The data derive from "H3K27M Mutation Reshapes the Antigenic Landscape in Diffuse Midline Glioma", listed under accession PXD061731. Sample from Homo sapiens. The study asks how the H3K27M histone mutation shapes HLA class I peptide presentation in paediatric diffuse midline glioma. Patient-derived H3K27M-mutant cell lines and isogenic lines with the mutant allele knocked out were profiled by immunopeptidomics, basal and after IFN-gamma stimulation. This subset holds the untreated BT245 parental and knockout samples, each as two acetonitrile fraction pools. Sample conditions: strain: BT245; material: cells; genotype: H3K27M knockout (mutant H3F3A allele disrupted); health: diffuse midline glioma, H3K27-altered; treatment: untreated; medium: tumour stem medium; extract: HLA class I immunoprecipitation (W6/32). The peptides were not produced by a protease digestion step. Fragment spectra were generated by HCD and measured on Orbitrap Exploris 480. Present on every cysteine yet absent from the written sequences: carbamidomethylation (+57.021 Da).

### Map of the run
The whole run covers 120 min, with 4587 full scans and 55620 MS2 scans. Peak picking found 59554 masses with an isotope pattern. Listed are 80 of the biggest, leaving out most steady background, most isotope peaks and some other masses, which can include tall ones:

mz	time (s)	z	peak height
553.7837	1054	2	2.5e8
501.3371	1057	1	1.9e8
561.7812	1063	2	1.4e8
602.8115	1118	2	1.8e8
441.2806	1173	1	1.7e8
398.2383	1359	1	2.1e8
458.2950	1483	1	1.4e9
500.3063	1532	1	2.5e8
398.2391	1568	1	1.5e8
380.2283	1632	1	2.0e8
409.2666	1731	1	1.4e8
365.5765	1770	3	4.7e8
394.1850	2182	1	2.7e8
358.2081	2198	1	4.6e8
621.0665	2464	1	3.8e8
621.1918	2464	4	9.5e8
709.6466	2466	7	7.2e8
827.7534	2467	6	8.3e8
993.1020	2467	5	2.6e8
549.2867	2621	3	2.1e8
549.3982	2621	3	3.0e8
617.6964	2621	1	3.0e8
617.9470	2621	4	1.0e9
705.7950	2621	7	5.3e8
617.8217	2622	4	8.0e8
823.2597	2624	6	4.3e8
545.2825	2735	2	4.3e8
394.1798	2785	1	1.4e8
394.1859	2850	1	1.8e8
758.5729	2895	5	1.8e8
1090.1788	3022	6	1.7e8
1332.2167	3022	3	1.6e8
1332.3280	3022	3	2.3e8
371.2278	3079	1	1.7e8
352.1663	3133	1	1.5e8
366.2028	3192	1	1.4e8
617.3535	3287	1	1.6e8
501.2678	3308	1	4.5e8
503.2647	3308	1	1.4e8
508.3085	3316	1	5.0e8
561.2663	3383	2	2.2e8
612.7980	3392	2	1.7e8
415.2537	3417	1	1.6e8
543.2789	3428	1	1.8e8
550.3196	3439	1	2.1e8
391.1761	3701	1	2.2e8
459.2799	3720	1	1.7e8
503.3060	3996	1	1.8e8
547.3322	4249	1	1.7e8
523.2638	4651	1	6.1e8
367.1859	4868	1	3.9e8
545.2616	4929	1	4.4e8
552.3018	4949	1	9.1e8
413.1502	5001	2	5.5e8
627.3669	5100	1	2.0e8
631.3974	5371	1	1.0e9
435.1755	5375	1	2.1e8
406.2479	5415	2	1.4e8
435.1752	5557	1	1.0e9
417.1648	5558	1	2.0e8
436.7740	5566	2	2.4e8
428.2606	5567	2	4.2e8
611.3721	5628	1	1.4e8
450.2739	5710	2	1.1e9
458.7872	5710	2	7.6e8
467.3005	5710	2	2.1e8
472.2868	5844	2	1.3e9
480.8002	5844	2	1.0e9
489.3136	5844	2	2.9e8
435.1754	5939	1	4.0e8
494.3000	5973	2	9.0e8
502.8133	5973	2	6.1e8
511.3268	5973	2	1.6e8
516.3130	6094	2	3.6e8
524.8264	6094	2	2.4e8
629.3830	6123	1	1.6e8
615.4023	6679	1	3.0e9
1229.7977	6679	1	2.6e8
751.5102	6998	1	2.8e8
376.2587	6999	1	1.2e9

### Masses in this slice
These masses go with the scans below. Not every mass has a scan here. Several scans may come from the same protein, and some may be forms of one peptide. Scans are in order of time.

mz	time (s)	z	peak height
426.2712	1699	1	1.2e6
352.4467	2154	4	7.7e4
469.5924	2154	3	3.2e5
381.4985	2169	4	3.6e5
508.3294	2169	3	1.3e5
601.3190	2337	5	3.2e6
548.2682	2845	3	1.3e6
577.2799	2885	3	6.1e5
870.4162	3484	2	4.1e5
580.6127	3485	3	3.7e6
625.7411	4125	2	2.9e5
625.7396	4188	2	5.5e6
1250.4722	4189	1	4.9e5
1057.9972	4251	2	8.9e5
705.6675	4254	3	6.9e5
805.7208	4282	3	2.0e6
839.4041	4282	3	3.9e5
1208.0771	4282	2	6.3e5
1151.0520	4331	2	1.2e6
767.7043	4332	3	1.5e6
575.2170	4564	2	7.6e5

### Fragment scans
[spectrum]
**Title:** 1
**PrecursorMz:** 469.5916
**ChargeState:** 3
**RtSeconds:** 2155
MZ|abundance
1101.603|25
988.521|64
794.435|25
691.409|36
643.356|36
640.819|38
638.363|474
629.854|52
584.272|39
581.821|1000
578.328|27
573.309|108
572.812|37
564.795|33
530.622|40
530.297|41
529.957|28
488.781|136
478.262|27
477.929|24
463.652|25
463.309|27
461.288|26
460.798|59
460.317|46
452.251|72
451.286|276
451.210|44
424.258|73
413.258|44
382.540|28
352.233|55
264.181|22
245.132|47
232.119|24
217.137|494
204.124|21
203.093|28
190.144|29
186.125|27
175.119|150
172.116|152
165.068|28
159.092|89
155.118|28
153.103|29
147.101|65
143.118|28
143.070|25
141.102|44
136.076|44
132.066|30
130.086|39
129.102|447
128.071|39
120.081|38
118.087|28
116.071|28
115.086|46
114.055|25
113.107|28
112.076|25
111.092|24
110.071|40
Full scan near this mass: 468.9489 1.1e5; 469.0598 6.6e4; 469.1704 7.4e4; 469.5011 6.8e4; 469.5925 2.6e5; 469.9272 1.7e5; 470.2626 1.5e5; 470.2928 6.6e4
ID: MLWERLSSTKR (prob. 99%)
Annotated peaks: 175.119 is y1; 578.328 is y5; 691.409 is y6; 424.258 is y7^2+; 488.781 is y8^2+; 581.821 is y9^2+; 638.363 is y10^2+; 245.132 is b2; 572.812 is y9-H2O^2+; 573.309 is y9-NH3^2+; 629.854 is y10-NH3^2+; 217.137 is a2; 159.092 is immonium W

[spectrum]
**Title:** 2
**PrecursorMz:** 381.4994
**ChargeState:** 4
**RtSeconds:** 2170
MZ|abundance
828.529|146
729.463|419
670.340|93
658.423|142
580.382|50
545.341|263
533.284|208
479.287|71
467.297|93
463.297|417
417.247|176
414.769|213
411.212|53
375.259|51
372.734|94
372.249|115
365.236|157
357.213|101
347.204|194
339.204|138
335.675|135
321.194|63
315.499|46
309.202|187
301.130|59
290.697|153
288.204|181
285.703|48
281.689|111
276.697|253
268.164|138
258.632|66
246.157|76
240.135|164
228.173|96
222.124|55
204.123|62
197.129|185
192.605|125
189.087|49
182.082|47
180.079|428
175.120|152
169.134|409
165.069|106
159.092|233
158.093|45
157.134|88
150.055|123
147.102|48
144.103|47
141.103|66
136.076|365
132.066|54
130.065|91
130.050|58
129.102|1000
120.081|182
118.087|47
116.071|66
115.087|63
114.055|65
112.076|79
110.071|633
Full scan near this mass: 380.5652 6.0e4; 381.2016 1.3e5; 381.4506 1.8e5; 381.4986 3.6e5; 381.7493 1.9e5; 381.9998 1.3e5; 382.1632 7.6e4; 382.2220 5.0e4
ID: EKVKIPVAIKELR (prob. 99%)
Annotated peaks: 175.120 is y1; 288.204 is y2; 417.247 is y3; 545.341 is y4; 658.423 is y5; 729.463 is y6; 365.236 is y6^2+; 828.529 is y7; 414.769 is y7^2+; 463.297 is y8^2+; 309.202 is y8^3+; 357.213 is b3; 158.093 is y1-NH3; 240.135 is b2-H2O; 339.204 is b3-H2O; 467.297 is b4-H2O; 580.382 is b5-H2O; 290.697 is b5-H2O^2+; 268.164 is PVA internal

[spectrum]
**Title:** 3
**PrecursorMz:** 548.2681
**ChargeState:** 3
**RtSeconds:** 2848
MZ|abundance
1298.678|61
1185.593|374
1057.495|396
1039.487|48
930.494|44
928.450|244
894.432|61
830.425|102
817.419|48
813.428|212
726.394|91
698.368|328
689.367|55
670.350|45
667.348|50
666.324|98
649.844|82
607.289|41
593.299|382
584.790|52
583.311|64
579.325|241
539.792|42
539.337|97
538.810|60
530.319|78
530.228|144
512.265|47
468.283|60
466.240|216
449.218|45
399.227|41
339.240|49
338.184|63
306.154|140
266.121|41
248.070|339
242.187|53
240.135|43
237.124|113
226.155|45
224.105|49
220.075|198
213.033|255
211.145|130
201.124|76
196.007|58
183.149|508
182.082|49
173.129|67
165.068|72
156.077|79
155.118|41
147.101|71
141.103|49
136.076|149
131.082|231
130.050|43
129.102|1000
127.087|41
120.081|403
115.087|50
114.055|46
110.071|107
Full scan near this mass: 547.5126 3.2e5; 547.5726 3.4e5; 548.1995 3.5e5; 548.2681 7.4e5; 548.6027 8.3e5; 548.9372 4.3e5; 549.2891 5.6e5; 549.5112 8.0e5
ID: SCPIKEDSFLQRY (prob. 99%)
Annotated peaks: 182.082 is y1; 338.184 is y2; 466.240 is y3; 579.325 is y4; 726.394 is y5; 813.428 is y6; 928.450 is y7; 1057.495 is y8; 1185.593 is y9; 593.299 is y9^2+; 1298.678 is y10; 649.844 is y10^2+; 698.368 is y11^2+; 248.070 is b2; 449.218 is y3-NH3; 1039.487 is y8-H2O; 584.790 is y9-NH3^2+; 689.367 is y11-H2O^2+; 220.075 is a2; 183.149 is PI-CO internal; 211.145 is PI internal; 242.187 is IK internal; 339.240 is PIK internal; 468.283 is PIKE internal; 583.311 is PIKED internal; 120.081 is immonium F; 136.076 is immonium Y

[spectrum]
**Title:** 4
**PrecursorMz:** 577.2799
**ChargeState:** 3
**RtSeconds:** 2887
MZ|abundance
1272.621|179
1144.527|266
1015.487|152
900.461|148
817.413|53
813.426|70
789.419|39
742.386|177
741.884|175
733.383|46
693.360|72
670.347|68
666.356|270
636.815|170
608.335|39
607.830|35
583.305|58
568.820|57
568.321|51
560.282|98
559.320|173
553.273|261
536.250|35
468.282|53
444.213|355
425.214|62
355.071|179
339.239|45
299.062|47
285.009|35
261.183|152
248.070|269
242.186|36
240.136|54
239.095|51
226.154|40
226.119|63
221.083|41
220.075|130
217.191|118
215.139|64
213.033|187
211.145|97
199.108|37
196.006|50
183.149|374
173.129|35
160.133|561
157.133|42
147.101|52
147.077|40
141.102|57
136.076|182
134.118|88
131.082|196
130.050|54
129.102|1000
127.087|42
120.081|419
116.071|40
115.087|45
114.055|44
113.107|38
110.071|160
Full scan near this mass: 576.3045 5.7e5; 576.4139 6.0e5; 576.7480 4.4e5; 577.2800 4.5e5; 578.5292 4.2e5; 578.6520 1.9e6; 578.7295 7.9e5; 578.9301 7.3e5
Relative to scan 3, this peptide measures about 87.04 Da heavier. The peaks in common include scan 3's b2. Shifted by that mass: that scan's y2 to 425.214 (y3 here), y3 to 553.273 (y4 here), y4 to 666.356 (y5 here), y5 to 813.426 (y6 here), y6 to 900.461 (y7 here).
ID: SCPIKEDSFLQRYS (prob. 99%)
Annotated peaks: 425.214 is y3; 553.273 is y4; 666.356 is y5; 813.426 is y6; 900.461 is y7; 1015.487 is y8; 1144.527 is y9; 1272.621 is y10; 636.815 is y10^2+; 693.360 is y11^2+; 741.884 is y12^2+; 248.070 is b2; 536.250 is y4-NH3; 220.075 is a2; 339.239 is PIK internal; 468.282 is PIKE internal; 583.305 is PIKED internal; 120.081 is immonium F; 136.076 is immonium Y; 742.386 is y12^2+ iso1

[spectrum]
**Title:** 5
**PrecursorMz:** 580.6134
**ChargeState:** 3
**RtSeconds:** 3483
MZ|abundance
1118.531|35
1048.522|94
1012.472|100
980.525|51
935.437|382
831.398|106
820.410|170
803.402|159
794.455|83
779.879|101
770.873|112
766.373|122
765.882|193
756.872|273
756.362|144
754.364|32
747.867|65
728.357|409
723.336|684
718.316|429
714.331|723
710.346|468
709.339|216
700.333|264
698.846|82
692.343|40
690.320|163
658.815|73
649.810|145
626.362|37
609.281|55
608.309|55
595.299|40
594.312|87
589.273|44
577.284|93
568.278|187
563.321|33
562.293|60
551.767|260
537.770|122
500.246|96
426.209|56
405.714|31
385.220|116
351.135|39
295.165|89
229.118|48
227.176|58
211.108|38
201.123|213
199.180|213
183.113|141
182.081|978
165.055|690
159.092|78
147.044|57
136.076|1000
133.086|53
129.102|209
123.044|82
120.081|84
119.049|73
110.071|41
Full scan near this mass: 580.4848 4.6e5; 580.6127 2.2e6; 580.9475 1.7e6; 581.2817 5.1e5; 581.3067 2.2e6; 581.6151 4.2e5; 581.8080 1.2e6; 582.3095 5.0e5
ID: EVDLRDPGRDYELY (prob. 98%)
Annotated peaks: 182.081 is y1; 295.165 is y2; 1012.472 is y8; 698.846 is y11^2+; 756.362 is y12^2+; 229.118 is b2; 728.357 is b6; 577.284 is b10^2+; 658.815 is b11^2+; 723.336 is b12^2+; 779.879 is b13^2+; 211.108 is b2-H2O; 710.346 is b6-H2O; 568.278 is b10-H2O^2+; 649.810 is b11-H2O^2+; 714.331 is b12-H2O^2+; 770.873 is b13-H2O^2+; 201.123 is a2; 385.220 is DLR internal; 426.209 is RDPG internal; 500.246 is DLRD internal; 589.273 is PGRDY internal; 718.316 is PGRDYE internal; 136.076 is immonium Y

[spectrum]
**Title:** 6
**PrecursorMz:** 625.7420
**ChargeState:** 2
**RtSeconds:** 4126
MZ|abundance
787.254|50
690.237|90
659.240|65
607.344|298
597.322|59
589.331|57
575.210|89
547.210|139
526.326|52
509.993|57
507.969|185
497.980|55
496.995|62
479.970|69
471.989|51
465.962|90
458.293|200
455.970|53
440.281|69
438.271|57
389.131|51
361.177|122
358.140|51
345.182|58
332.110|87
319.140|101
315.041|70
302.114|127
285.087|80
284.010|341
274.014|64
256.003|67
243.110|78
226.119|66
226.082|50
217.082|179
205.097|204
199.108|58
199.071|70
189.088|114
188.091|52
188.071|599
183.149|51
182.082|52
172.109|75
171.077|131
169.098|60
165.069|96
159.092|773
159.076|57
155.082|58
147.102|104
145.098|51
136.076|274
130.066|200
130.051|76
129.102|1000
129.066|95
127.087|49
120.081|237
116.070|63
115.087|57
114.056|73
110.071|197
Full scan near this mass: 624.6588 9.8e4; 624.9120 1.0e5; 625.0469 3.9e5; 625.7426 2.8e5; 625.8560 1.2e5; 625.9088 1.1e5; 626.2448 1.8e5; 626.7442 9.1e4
ID: TDDGWDNQNW (prob. 99%)
Annotated peaks: 205.097 is y1; 319.140 is y2; 217.082 is b2; 332.110 is b3; 389.131 is b4; 575.210 is b5; 690.237 is b6; 302.114 is y2-NH3; 659.240 is y5-NH3; 199.071 is b2-H2O; 787.254 is b7-NH3; 189.088 is a2; 159.092 is immonium W

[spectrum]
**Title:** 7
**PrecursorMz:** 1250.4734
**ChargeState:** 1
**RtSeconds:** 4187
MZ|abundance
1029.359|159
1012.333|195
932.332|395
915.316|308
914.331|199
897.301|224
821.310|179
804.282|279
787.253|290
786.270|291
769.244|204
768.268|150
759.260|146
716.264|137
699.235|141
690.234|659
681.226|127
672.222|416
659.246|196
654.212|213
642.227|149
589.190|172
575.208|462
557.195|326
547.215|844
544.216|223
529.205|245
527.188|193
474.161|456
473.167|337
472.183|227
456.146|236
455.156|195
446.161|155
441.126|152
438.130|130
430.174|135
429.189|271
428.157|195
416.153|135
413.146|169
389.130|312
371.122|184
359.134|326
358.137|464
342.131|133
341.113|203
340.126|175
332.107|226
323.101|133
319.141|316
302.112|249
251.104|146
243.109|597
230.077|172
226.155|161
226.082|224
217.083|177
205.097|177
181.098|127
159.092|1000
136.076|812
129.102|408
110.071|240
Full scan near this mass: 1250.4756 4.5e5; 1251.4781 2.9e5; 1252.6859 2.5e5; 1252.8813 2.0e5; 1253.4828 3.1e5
Same neutral mass as scan 6, in a different charge state. Recurring here: that scan's b2, b3, b4, b5, b6, y1 and y2.
ID: TDDGWDNQNW (prob. 99%)
Annotated peaks: 205.097 is y1; 319.141 is y2; 217.083 is b2; 332.107 is b3; 389.130 is b4; 575.208 is b5; 690.234 is b6; 804.282 is b7; 932.332 is b8; 429.189 is y3-H2O; 659.246 is y5-NH3; 557.195 is b5-H2O; 672.222 is b6-H2O; 786.270 is b7-H2O; 787.253 is b7-NH3; 914.331 is b8-H2O; 915.316 is b8-NH3; 1029.359 is b9-NH3; 547.215 is a5; 358.137 is DNQ internal; 359.134 is DGW internal; 474.161 is DDGW internal; 544.216 is WDNQ internal; 159.092 is immonium W

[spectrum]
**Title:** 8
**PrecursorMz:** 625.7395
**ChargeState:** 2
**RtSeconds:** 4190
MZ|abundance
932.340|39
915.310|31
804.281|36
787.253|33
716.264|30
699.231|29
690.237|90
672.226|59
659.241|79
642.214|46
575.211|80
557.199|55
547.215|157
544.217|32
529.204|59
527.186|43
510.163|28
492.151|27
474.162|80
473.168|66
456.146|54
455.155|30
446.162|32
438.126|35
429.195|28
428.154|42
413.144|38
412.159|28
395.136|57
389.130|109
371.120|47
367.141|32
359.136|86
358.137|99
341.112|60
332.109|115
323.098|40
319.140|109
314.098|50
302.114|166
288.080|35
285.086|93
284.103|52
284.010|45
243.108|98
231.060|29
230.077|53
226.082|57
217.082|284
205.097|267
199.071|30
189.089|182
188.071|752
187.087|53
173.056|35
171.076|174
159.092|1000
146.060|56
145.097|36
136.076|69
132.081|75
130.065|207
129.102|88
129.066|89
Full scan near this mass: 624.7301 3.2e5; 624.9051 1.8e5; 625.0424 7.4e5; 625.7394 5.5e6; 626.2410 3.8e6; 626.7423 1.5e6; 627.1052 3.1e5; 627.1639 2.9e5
Same neutral mass as scan 7, at another charge and at about the same time. The peaks in common include scan 7's b3, b4, b5, b6, b7, b8, y1 and y2.
ID: TDDGWDNQNW (prob. 99%)
Annotated peaks: 205.097 is y1; 319.140 is y2; 217.082 is b2; 332.109 is b3; 389.130 is b4; 575.211 is b5; 690.237 is b6; 804.281 is b7; 932.340 is b8; 187.087 is y1-H2O; 302.114 is y2-NH3; 544.217 is y4-NH3; 659.241 is y5-NH3; 199.071 is b2-H2O; 314.098 is b3-H2O; 371.120 is b4-H2O; 557.199 is b5-H2O; 672.226 is b6-H2O; 787.253 is b7-NH3; 915.310 is b8-NH3; 189.089 is a2; 547.215 is a5; 173.056 is DG internal; 230.077 is DN internal; 231.060 is DD internal; 243.108 is NQ internal; 358.137 is DNQ internal; 359.136 is DGW internal; 474.162 is DDGW internal; 159.092 is immonium W

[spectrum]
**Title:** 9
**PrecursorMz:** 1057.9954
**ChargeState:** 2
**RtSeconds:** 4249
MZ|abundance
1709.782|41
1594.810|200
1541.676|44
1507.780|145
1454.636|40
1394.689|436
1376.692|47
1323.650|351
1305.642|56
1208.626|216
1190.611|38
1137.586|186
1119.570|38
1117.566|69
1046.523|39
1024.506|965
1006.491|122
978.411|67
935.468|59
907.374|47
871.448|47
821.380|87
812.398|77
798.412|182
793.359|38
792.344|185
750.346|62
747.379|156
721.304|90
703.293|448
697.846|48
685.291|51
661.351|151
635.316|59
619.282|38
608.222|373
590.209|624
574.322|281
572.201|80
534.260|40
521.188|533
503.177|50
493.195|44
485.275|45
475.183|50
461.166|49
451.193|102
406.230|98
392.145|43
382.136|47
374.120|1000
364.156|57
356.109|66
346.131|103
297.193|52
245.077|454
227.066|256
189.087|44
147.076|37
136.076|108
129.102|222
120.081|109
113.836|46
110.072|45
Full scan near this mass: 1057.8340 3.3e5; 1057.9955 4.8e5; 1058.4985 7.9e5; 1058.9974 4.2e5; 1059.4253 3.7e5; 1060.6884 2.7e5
ID: [+42.0106]-SDEFSLADALPEHSPAKTSA (prob. 99%)
Annotated peaks: 406.230 is y4; 574.322 is y6; 661.351 is y7; 798.412 is y8; 1024.506 is y10; 1137.586 is y11; 1208.626 is y12; 1323.650 is y13; 1394.689 is y14; 697.846 is y14^2+; 1507.780 is y15; 1594.810 is y16; 871.448 is y17^2+; 245.077 is b2; 374.120 is b3; 521.188 is b4; 608.222 is b5; 721.304 is b6; 792.344 is b7; 907.374 is b8; 978.411 is b9; 1454.636 is b13; 1541.676 is b14; 1709.782 is b16; 1006.491 is y10-H2O; 1119.570 is y11-H2O; 1190.611 is y12-H2O; 1305.642 is y13-H2O; 1376.692 is y14-H2O; 227.066 is b2-H2O; 356.109 is b3-H2O; 503.177 is b4-H2O; 590.209 is b5-H2O; 703.293 is b6-H2O; 493.195 is a4; 189.087 is TS internal; 297.193 is PAK internal; 392.145 is DEF internal; 451.193 is PEHS internal; 485.275 is PAKTS internal; 619.282 is PEHSPA internal; 110.072 is immonium H; 120.081 is immonium F

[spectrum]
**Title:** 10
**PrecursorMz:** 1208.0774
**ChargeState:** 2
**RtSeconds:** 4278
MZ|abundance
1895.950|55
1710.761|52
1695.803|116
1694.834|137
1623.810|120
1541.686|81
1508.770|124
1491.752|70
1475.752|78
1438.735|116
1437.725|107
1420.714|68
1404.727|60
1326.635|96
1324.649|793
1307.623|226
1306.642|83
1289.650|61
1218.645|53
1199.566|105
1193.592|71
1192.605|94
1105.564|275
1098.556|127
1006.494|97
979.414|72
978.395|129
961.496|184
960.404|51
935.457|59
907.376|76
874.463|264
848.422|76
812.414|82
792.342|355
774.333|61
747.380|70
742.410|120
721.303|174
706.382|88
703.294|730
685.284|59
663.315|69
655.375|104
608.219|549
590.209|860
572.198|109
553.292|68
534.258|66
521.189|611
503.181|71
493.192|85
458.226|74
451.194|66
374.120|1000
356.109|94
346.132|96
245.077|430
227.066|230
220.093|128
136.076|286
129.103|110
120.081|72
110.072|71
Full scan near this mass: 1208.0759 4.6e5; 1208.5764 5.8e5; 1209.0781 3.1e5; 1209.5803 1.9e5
Compared with scan 9, this peptide measures about 300.16 Da heavier. Shared peaks include scan 9's b2, b3, b4, b5, b6, b7, b8 and b14. Shifted by that mass: that scan's y7 to 961.496 (y10 here), y8 to 1098.556 (y11 here), y10 to 1324.649 (y13 here), y11 to 1437.725 (y14 here), y12 to 1508.770 (y15 here).
ID: [+42.0106]-SDEFSLADALPEHSPAKTSAVSN (prob. 99%)
Annotated peaks: 220.093 is y2; 874.463 is y9; 961.496 is y10; 1098.556 is y11; 1324.649 is y13; 1437.725 is y14; 1508.770 is y15; 1623.810 is y16; 1694.834 is y17; 245.077 is b2; 374.120 is b3; 521.189 is b4; 608.219 is b5; 721.303 is b6; 792.342 is b7; 907.376 is b8; 1541.686 is b14; 1306.642 is y13-H2O; 1307.623 is y13-NH3; 1420.714 is y14-NH3; 1491.752 is y15-NH3; 227.066 is b2-H2O; 356.109 is b3-H2O; 503.181 is b4-H2O; 590.209 is b5-H2O; 703.294 is b6-H2O; 774.333 is b7-H2O; 960.404 is b9-H2O; 493.192 is a4; 1199.566 is precursor-NH3^2+; 451.194 is PEHS internal; 110.072 is immonium H; 120.081 is immonium F; 1438.735 is y14 iso1

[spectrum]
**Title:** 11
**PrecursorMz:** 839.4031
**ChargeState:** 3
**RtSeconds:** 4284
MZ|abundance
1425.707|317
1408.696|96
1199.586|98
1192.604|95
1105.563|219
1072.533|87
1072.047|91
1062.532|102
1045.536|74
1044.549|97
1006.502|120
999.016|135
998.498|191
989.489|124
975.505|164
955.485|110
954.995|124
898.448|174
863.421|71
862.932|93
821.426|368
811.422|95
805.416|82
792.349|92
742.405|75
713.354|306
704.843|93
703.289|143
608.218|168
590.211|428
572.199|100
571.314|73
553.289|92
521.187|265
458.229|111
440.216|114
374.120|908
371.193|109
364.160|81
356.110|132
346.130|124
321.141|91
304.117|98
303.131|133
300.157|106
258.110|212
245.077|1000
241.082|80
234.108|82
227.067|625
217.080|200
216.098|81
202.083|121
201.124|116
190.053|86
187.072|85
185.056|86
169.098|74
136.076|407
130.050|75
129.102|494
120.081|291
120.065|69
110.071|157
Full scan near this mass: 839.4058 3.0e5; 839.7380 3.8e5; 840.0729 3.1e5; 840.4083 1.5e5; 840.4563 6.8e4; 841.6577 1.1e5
Relative to scan 10, this peptide measures about 101.05 Da heavier. Shared peaks include that scan's b2, b3, b4, b5 and b7. Moved by the same mass: that scan's y2 to 321.141 (y3 here), y9 to 975.505 (y10 here), y10 to 1062.532 (y11 here), y11 to 1199.586 (y12 here), y13 to 1425.707 (y14 here).
ID: [+42.0106]-SDEFSLADALPEHSPAKTSAVSNT (prob. 99%)
Annotated peaks: 120.065 is y1; 234.108 is y2; 321.141 is y3; 975.505 is y10; 1062.532 is y11; 1199.586 is y12; 1425.707 is y14; 713.354 is y14^2+; 805.416 is y16^2+; 862.932 is y17^2+; 898.448 is y18^2+; 954.995 is y19^2+; 998.498 is y20^2+; 1072.047 is y21^2+; 130.050 is b1; 245.077 is b2; 374.120 is b3; 521.187 is b4; 608.218 is b5; 792.349 is b7; 216.098 is y2-H2O; 303.131 is y3-H2O; 304.117 is y3-NH3; 1044.549 is y11-H2O; 1045.536 is y11-NH3; 1408.696 is y14-NH3; 704.843 is y14-NH3^2+; 989.489 is y20-H2O^2+; 227.067 is b2-H2O; 356.110 is b3-H2O; 590.211 is b5-H2O; 703.289 is b6-H2O; 217.080 is a2; 346.130 is a3; 169.098 is PA internal; 187.072 is AD internal; 201.124 is SL internal; 202.083 is SN internal; 258.110 is ADA internal; 300.157 is LAD internal; 364.160 is PEH internal; 371.193 is LADA internal; 110.071 is immonium H; 120.081 is immonium F

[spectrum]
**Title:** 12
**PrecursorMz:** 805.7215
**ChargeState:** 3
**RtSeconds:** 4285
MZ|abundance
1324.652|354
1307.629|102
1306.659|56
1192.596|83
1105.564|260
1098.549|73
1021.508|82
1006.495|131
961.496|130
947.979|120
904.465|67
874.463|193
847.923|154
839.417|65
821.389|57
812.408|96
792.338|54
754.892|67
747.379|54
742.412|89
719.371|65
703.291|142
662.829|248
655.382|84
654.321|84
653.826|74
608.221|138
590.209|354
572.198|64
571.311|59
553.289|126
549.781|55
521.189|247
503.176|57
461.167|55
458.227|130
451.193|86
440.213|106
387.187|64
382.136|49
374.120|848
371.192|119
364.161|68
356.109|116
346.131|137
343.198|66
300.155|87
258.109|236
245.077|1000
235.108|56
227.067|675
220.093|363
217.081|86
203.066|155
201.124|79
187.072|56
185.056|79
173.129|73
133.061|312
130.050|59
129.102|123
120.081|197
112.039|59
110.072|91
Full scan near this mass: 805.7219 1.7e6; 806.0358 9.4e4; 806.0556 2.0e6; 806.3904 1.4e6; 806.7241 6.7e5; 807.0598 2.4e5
The same neutral mass as scan 10, at another charge and at about the same time. Shared peaks include that scan's b4, b5, b7, y2, y9, y10, y11 and y13.
ID: [+42.0106]-SDEFSLADALPEHSPAKTSAVSN (prob. 99%)
Annotated peaks: 133.061 is y1; 220.093 is y2; 874.463 is y9; 961.496 is y10; 1098.549 is y11; 549.781 is y11^2+; 1324.652 is y13; 662.829 is y13^2+; 719.371 is y14^2+; 754.892 is y15^2+; 812.408 is y16^2+; 847.923 is y17^2+; 904.465 is y18^2+; 947.979 is y19^2+; 1021.508 is y20^2+; 130.050 is b1; 245.077 is b2; 374.120 is b3; 521.189 is b4; 608.221 is b5; 792.338 is b7; 203.066 is y2-NH3; 1307.629 is y13-NH3; 653.826 is y13-H2O^2+; 654.321 is y13-NH3^2+; 227.067 is b2-H2O; 356.109 is b3-H2O; 503.176 is b4-H2O; 590.209 is b5-H2O; 703.291 is b6-H2O; 217.081 is a2; 173.129 is SL-CO internal; 187.072 is AD internal; 201.124 is SL internal; 235.108 is FS internal; 258.109 is ADA internal; 300.155 is LAD internal; 364.161 is PEH internal; 371.192 is LADA internal; 387.187 is SLAD internal; 451.193 is PEHS internal; 110.072 is immonium H; 120.081 is immonium F

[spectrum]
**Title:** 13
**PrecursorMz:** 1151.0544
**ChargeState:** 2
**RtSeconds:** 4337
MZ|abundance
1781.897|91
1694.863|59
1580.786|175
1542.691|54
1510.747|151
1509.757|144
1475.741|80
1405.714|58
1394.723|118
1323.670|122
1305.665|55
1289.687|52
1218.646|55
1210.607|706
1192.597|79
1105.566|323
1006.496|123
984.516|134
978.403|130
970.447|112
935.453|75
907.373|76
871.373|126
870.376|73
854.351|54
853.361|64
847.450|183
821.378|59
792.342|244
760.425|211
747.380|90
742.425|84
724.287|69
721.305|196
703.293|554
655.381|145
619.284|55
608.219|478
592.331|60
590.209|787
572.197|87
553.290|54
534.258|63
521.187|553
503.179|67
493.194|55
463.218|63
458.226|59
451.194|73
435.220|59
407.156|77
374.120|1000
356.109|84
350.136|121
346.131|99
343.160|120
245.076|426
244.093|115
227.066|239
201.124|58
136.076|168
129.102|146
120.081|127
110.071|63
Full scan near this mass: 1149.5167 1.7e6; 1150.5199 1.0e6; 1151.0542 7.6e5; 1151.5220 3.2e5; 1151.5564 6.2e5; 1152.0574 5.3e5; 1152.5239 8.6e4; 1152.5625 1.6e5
Compared with scan 10, this peptide measures about 114.05 Da lighter. Recurring here: scan 10's b2, b3, b4, b5, b6, b7 and b8. Moved by the same mass: scan 10's y9 to 760.425 (y8 here), y10 to 847.450 (y9 here), y11 to 984.516 (y10 here), y13 to 1210.607 (y12 here), y14 to 1323.670 (y13 here).
ID: [+42.0106]-SDEFSLADALPEHSPAKTSAVS (prob. 99%)
Annotated peaks: 592.331 is y6; 760.425 is y8; 847.450 is y9; 984.516 is y10; 1210.607 is y12; 1323.670 is y13; 1394.723 is y14; 1509.757 is y15; 1580.786 is y16; 245.076 is b2; 374.120 is b3; 521.187 is b4; 608.219 is b5; 721.305 is b6; 792.342 is b7; 907.373 is b8; 978.403 is b9; 1192.597 is y12-H2O; 1305.665 is y13-H2O; 227.066 is b2-H2O; 356.109 is b3-H2O; 503.179 is b4-H2O; 590.209 is b5-H2O; 703.293 is b6-H2O; 346.131 is a3; 493.194 is a4; 201.124 is SL internal; 451.194 is PEHS internal; 619.284 is PEHSPA internal; 110.071 is immonium H; 120.081 is immonium F; 1510.747 is y15 iso1

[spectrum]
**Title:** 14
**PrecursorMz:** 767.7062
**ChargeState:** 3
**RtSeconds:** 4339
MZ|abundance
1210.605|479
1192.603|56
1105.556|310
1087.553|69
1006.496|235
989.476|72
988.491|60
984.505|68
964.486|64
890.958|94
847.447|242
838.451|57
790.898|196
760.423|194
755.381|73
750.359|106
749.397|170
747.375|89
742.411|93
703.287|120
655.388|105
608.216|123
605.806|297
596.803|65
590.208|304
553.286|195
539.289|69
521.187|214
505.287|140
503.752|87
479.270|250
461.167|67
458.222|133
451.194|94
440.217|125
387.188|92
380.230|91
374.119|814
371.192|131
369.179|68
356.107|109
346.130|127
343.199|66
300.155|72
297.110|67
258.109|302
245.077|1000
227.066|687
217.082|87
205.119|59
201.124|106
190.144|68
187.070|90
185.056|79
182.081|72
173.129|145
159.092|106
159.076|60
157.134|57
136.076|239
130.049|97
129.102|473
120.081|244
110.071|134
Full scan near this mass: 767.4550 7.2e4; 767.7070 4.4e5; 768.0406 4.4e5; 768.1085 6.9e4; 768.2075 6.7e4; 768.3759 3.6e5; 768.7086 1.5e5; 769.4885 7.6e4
Same neutral mass as scan 13, at another charge and at about the same time. The peaks in common include scan 13's b2, b3, b4, b5, y8, y9, y10 and y12.
ID: [+42.0106]-SDEFSLADALPEHSPAKTSAVS (prob. 99%)
Annotated peaks: 205.119 is y2; 760.423 is y8; 847.447 is y9; 984.505 is y10; 1210.605 is y12; 605.806 is y12^2+; 755.381 is y15^2+; 790.898 is y16^2+; 890.958 is y18^2+; 964.486 is y19^2+; 130.049 is b1; 245.077 is b2; 374.119 is b3; 521.187 is b4; 608.216 is b5; 742.411 is y8-H2O; 1192.603 is y12-H2O; 596.803 is y12-H2O^2+; 227.066 is b2-H2O; 356.107 is b3-H2O; 590.208 is b5-H2O; 703.287 is b6-H2O; 217.082 is a2; 159.076 is SA internal; 173.129 is SL-CO internal; 187.070 is AD internal; 201.124 is SL internal; 258.109 is ADA internal; 300.155 is LAD internal; 371.192 is LADA internal; 387.188 is SLAD internal; 451.194 is PEHS internal; 110.071 is immonium H; 120.081 is immonium F

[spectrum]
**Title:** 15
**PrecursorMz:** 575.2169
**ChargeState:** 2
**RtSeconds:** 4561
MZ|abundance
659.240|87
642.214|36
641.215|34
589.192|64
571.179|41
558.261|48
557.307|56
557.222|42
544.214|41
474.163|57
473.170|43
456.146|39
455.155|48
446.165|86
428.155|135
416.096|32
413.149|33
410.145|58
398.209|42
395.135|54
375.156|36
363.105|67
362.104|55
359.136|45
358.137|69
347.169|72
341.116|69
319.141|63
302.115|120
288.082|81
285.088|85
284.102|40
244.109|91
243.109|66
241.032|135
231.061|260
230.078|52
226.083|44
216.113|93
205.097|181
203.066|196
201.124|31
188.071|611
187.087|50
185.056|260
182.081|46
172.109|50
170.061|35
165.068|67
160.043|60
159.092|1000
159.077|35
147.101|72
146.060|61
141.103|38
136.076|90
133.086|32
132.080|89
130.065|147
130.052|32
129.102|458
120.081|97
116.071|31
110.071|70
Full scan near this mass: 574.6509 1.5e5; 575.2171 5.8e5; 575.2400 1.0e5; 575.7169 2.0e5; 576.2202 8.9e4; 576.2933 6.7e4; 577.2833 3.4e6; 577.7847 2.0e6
Against scan 8, this peptide measures about 101.05 Da lighter. Recurring here: scan 8's y1 and y2. Shifted by that mass: scan 8's b3 to 231.061 (b2 here), b4 to 288.082 (b3 here), b5 to 474.163 (b4 here), b6 to 589.192 (b5 here).
ID: DDGWDNQNW (prob. 99%)
Annotated peaks: 205.097 is y1; 319.141 is y2; 231.061 is b2; 288.082 is b3; 474.163 is b4; 589.192 is b5; 187.087 is y1-H2O; 302.115 is y2-NH3; 544.214 is y4-NH3; 659.240 is y5-NH3; 456.146 is b4-H2O; 571.179 is b5-H2O; 203.066 is a2; 446.165 is a4; 358.137 is DNQ internal; 359.136 is DGW internal; 159.092 is immonium W

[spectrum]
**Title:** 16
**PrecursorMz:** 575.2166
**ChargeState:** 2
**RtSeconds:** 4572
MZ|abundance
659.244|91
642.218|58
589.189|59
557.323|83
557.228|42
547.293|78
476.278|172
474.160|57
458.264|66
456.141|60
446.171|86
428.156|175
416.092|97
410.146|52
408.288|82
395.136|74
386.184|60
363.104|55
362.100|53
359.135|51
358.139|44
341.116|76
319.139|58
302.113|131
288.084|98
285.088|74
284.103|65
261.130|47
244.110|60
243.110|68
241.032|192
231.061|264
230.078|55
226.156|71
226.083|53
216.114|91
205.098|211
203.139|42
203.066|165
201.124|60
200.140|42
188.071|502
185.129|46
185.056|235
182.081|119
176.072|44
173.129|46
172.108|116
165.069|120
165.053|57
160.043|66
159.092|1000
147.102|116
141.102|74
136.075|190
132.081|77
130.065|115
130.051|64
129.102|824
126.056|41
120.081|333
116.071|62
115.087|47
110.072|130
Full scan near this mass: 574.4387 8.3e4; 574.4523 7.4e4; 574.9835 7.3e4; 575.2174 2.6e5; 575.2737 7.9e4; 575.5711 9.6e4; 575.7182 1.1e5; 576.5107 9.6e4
Same precursor as scan 15 and at about the same time. Recurring here: scan 15's b2, b3, b4, b5, y1 and y2.
ID: DDGWDNQNW (prob. 99%)
Annotated peaks: 205.098 is y1; 319.139 is y2; 231.061 is b2; 288.084 is b3; 474.160 is b4; 589.189 is b5; 302.113 is y2-NH3; 659.244 is y5-NH3; 203.066 is a2; 358.139 is DNQ internal; 359.135 is DGW internal; 159.092 is immonium W

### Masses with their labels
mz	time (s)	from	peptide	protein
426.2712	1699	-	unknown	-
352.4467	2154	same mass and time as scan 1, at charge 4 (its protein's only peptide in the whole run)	MLWERLSSTKR	CARS2 (rests on one peptide)
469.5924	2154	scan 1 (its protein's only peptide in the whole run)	MLWERLSSTKR	CARS2 (rests on one peptide)
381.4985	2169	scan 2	EKVKIPVAIKELR	EGFR
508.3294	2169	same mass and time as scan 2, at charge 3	EKVKIPVAIKELR	EGFR
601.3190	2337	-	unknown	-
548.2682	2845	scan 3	SCPIKEDSFLQRY	EGFR
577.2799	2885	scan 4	SCPIKEDSFLQRYS	EGFR
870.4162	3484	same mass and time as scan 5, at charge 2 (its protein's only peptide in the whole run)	EVDLRDPGRDYELY	THOC5 (rests on one peptide)
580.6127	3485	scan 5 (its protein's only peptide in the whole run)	EVDLRDPGRDYELY	THOC5 (rests on one peptide)
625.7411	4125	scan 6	TDDGWDNQNW	ARFGAP1
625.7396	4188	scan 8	TDDGWDNQNW	ARFGAP1
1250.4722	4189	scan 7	TDDGWDNQNW	ARFGAP1
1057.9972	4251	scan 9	[+42.0106]-SDEFSLADALPEHSPAKTSA	MAPK1IP1L
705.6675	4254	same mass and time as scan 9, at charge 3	[+42.0106]-SDEFSLADALPEHSPAKTSA	MAPK1IP1L
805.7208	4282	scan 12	[+42.0106]-SDEFSLADALPEHSPAKTSAVSN	MAPK1IP1L
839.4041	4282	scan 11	[+42.0106]-SDEFSLADALPEHSPAKTSAVSNT	MAPK1IP1L
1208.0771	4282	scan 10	[+42.0106]-SDEFSLADALPEHSPAKTSAVSN	MAPK1IP1L
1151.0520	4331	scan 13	[+42.0106]-SDEFSLADALPEHSPAKTSAVS	MAPK1IP1L
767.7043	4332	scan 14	[+42.0106]-SDEFSLADALPEHSPAKTSAVS	MAPK1IP1L
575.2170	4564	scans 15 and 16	DDGWDNQNW	ARFGAP1

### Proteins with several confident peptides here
- Scans 2, 3 and 4: 3 peptides of Epidermal growth factor receptor (EGFR, P00533). These scans cover residues 736-748 and 1057-1070 of its 1210 residues.
- Scans 6, 7, 8, 15 and 16: 2 peptides of ADP-ribosylation factor GTPase-activating protein 1 (ARFGAP1, Q8N6T3). These scans cover residues 397-406 of its 406 residues.
- Scans 9, 10, 11, 12, 13 and 14: 4 peptides of MAPK-interacting and spindle-stabilizing protein-like (MAPK1IP1L, Q8NDC0). These scans cover residues 2-25 of its 245 residues.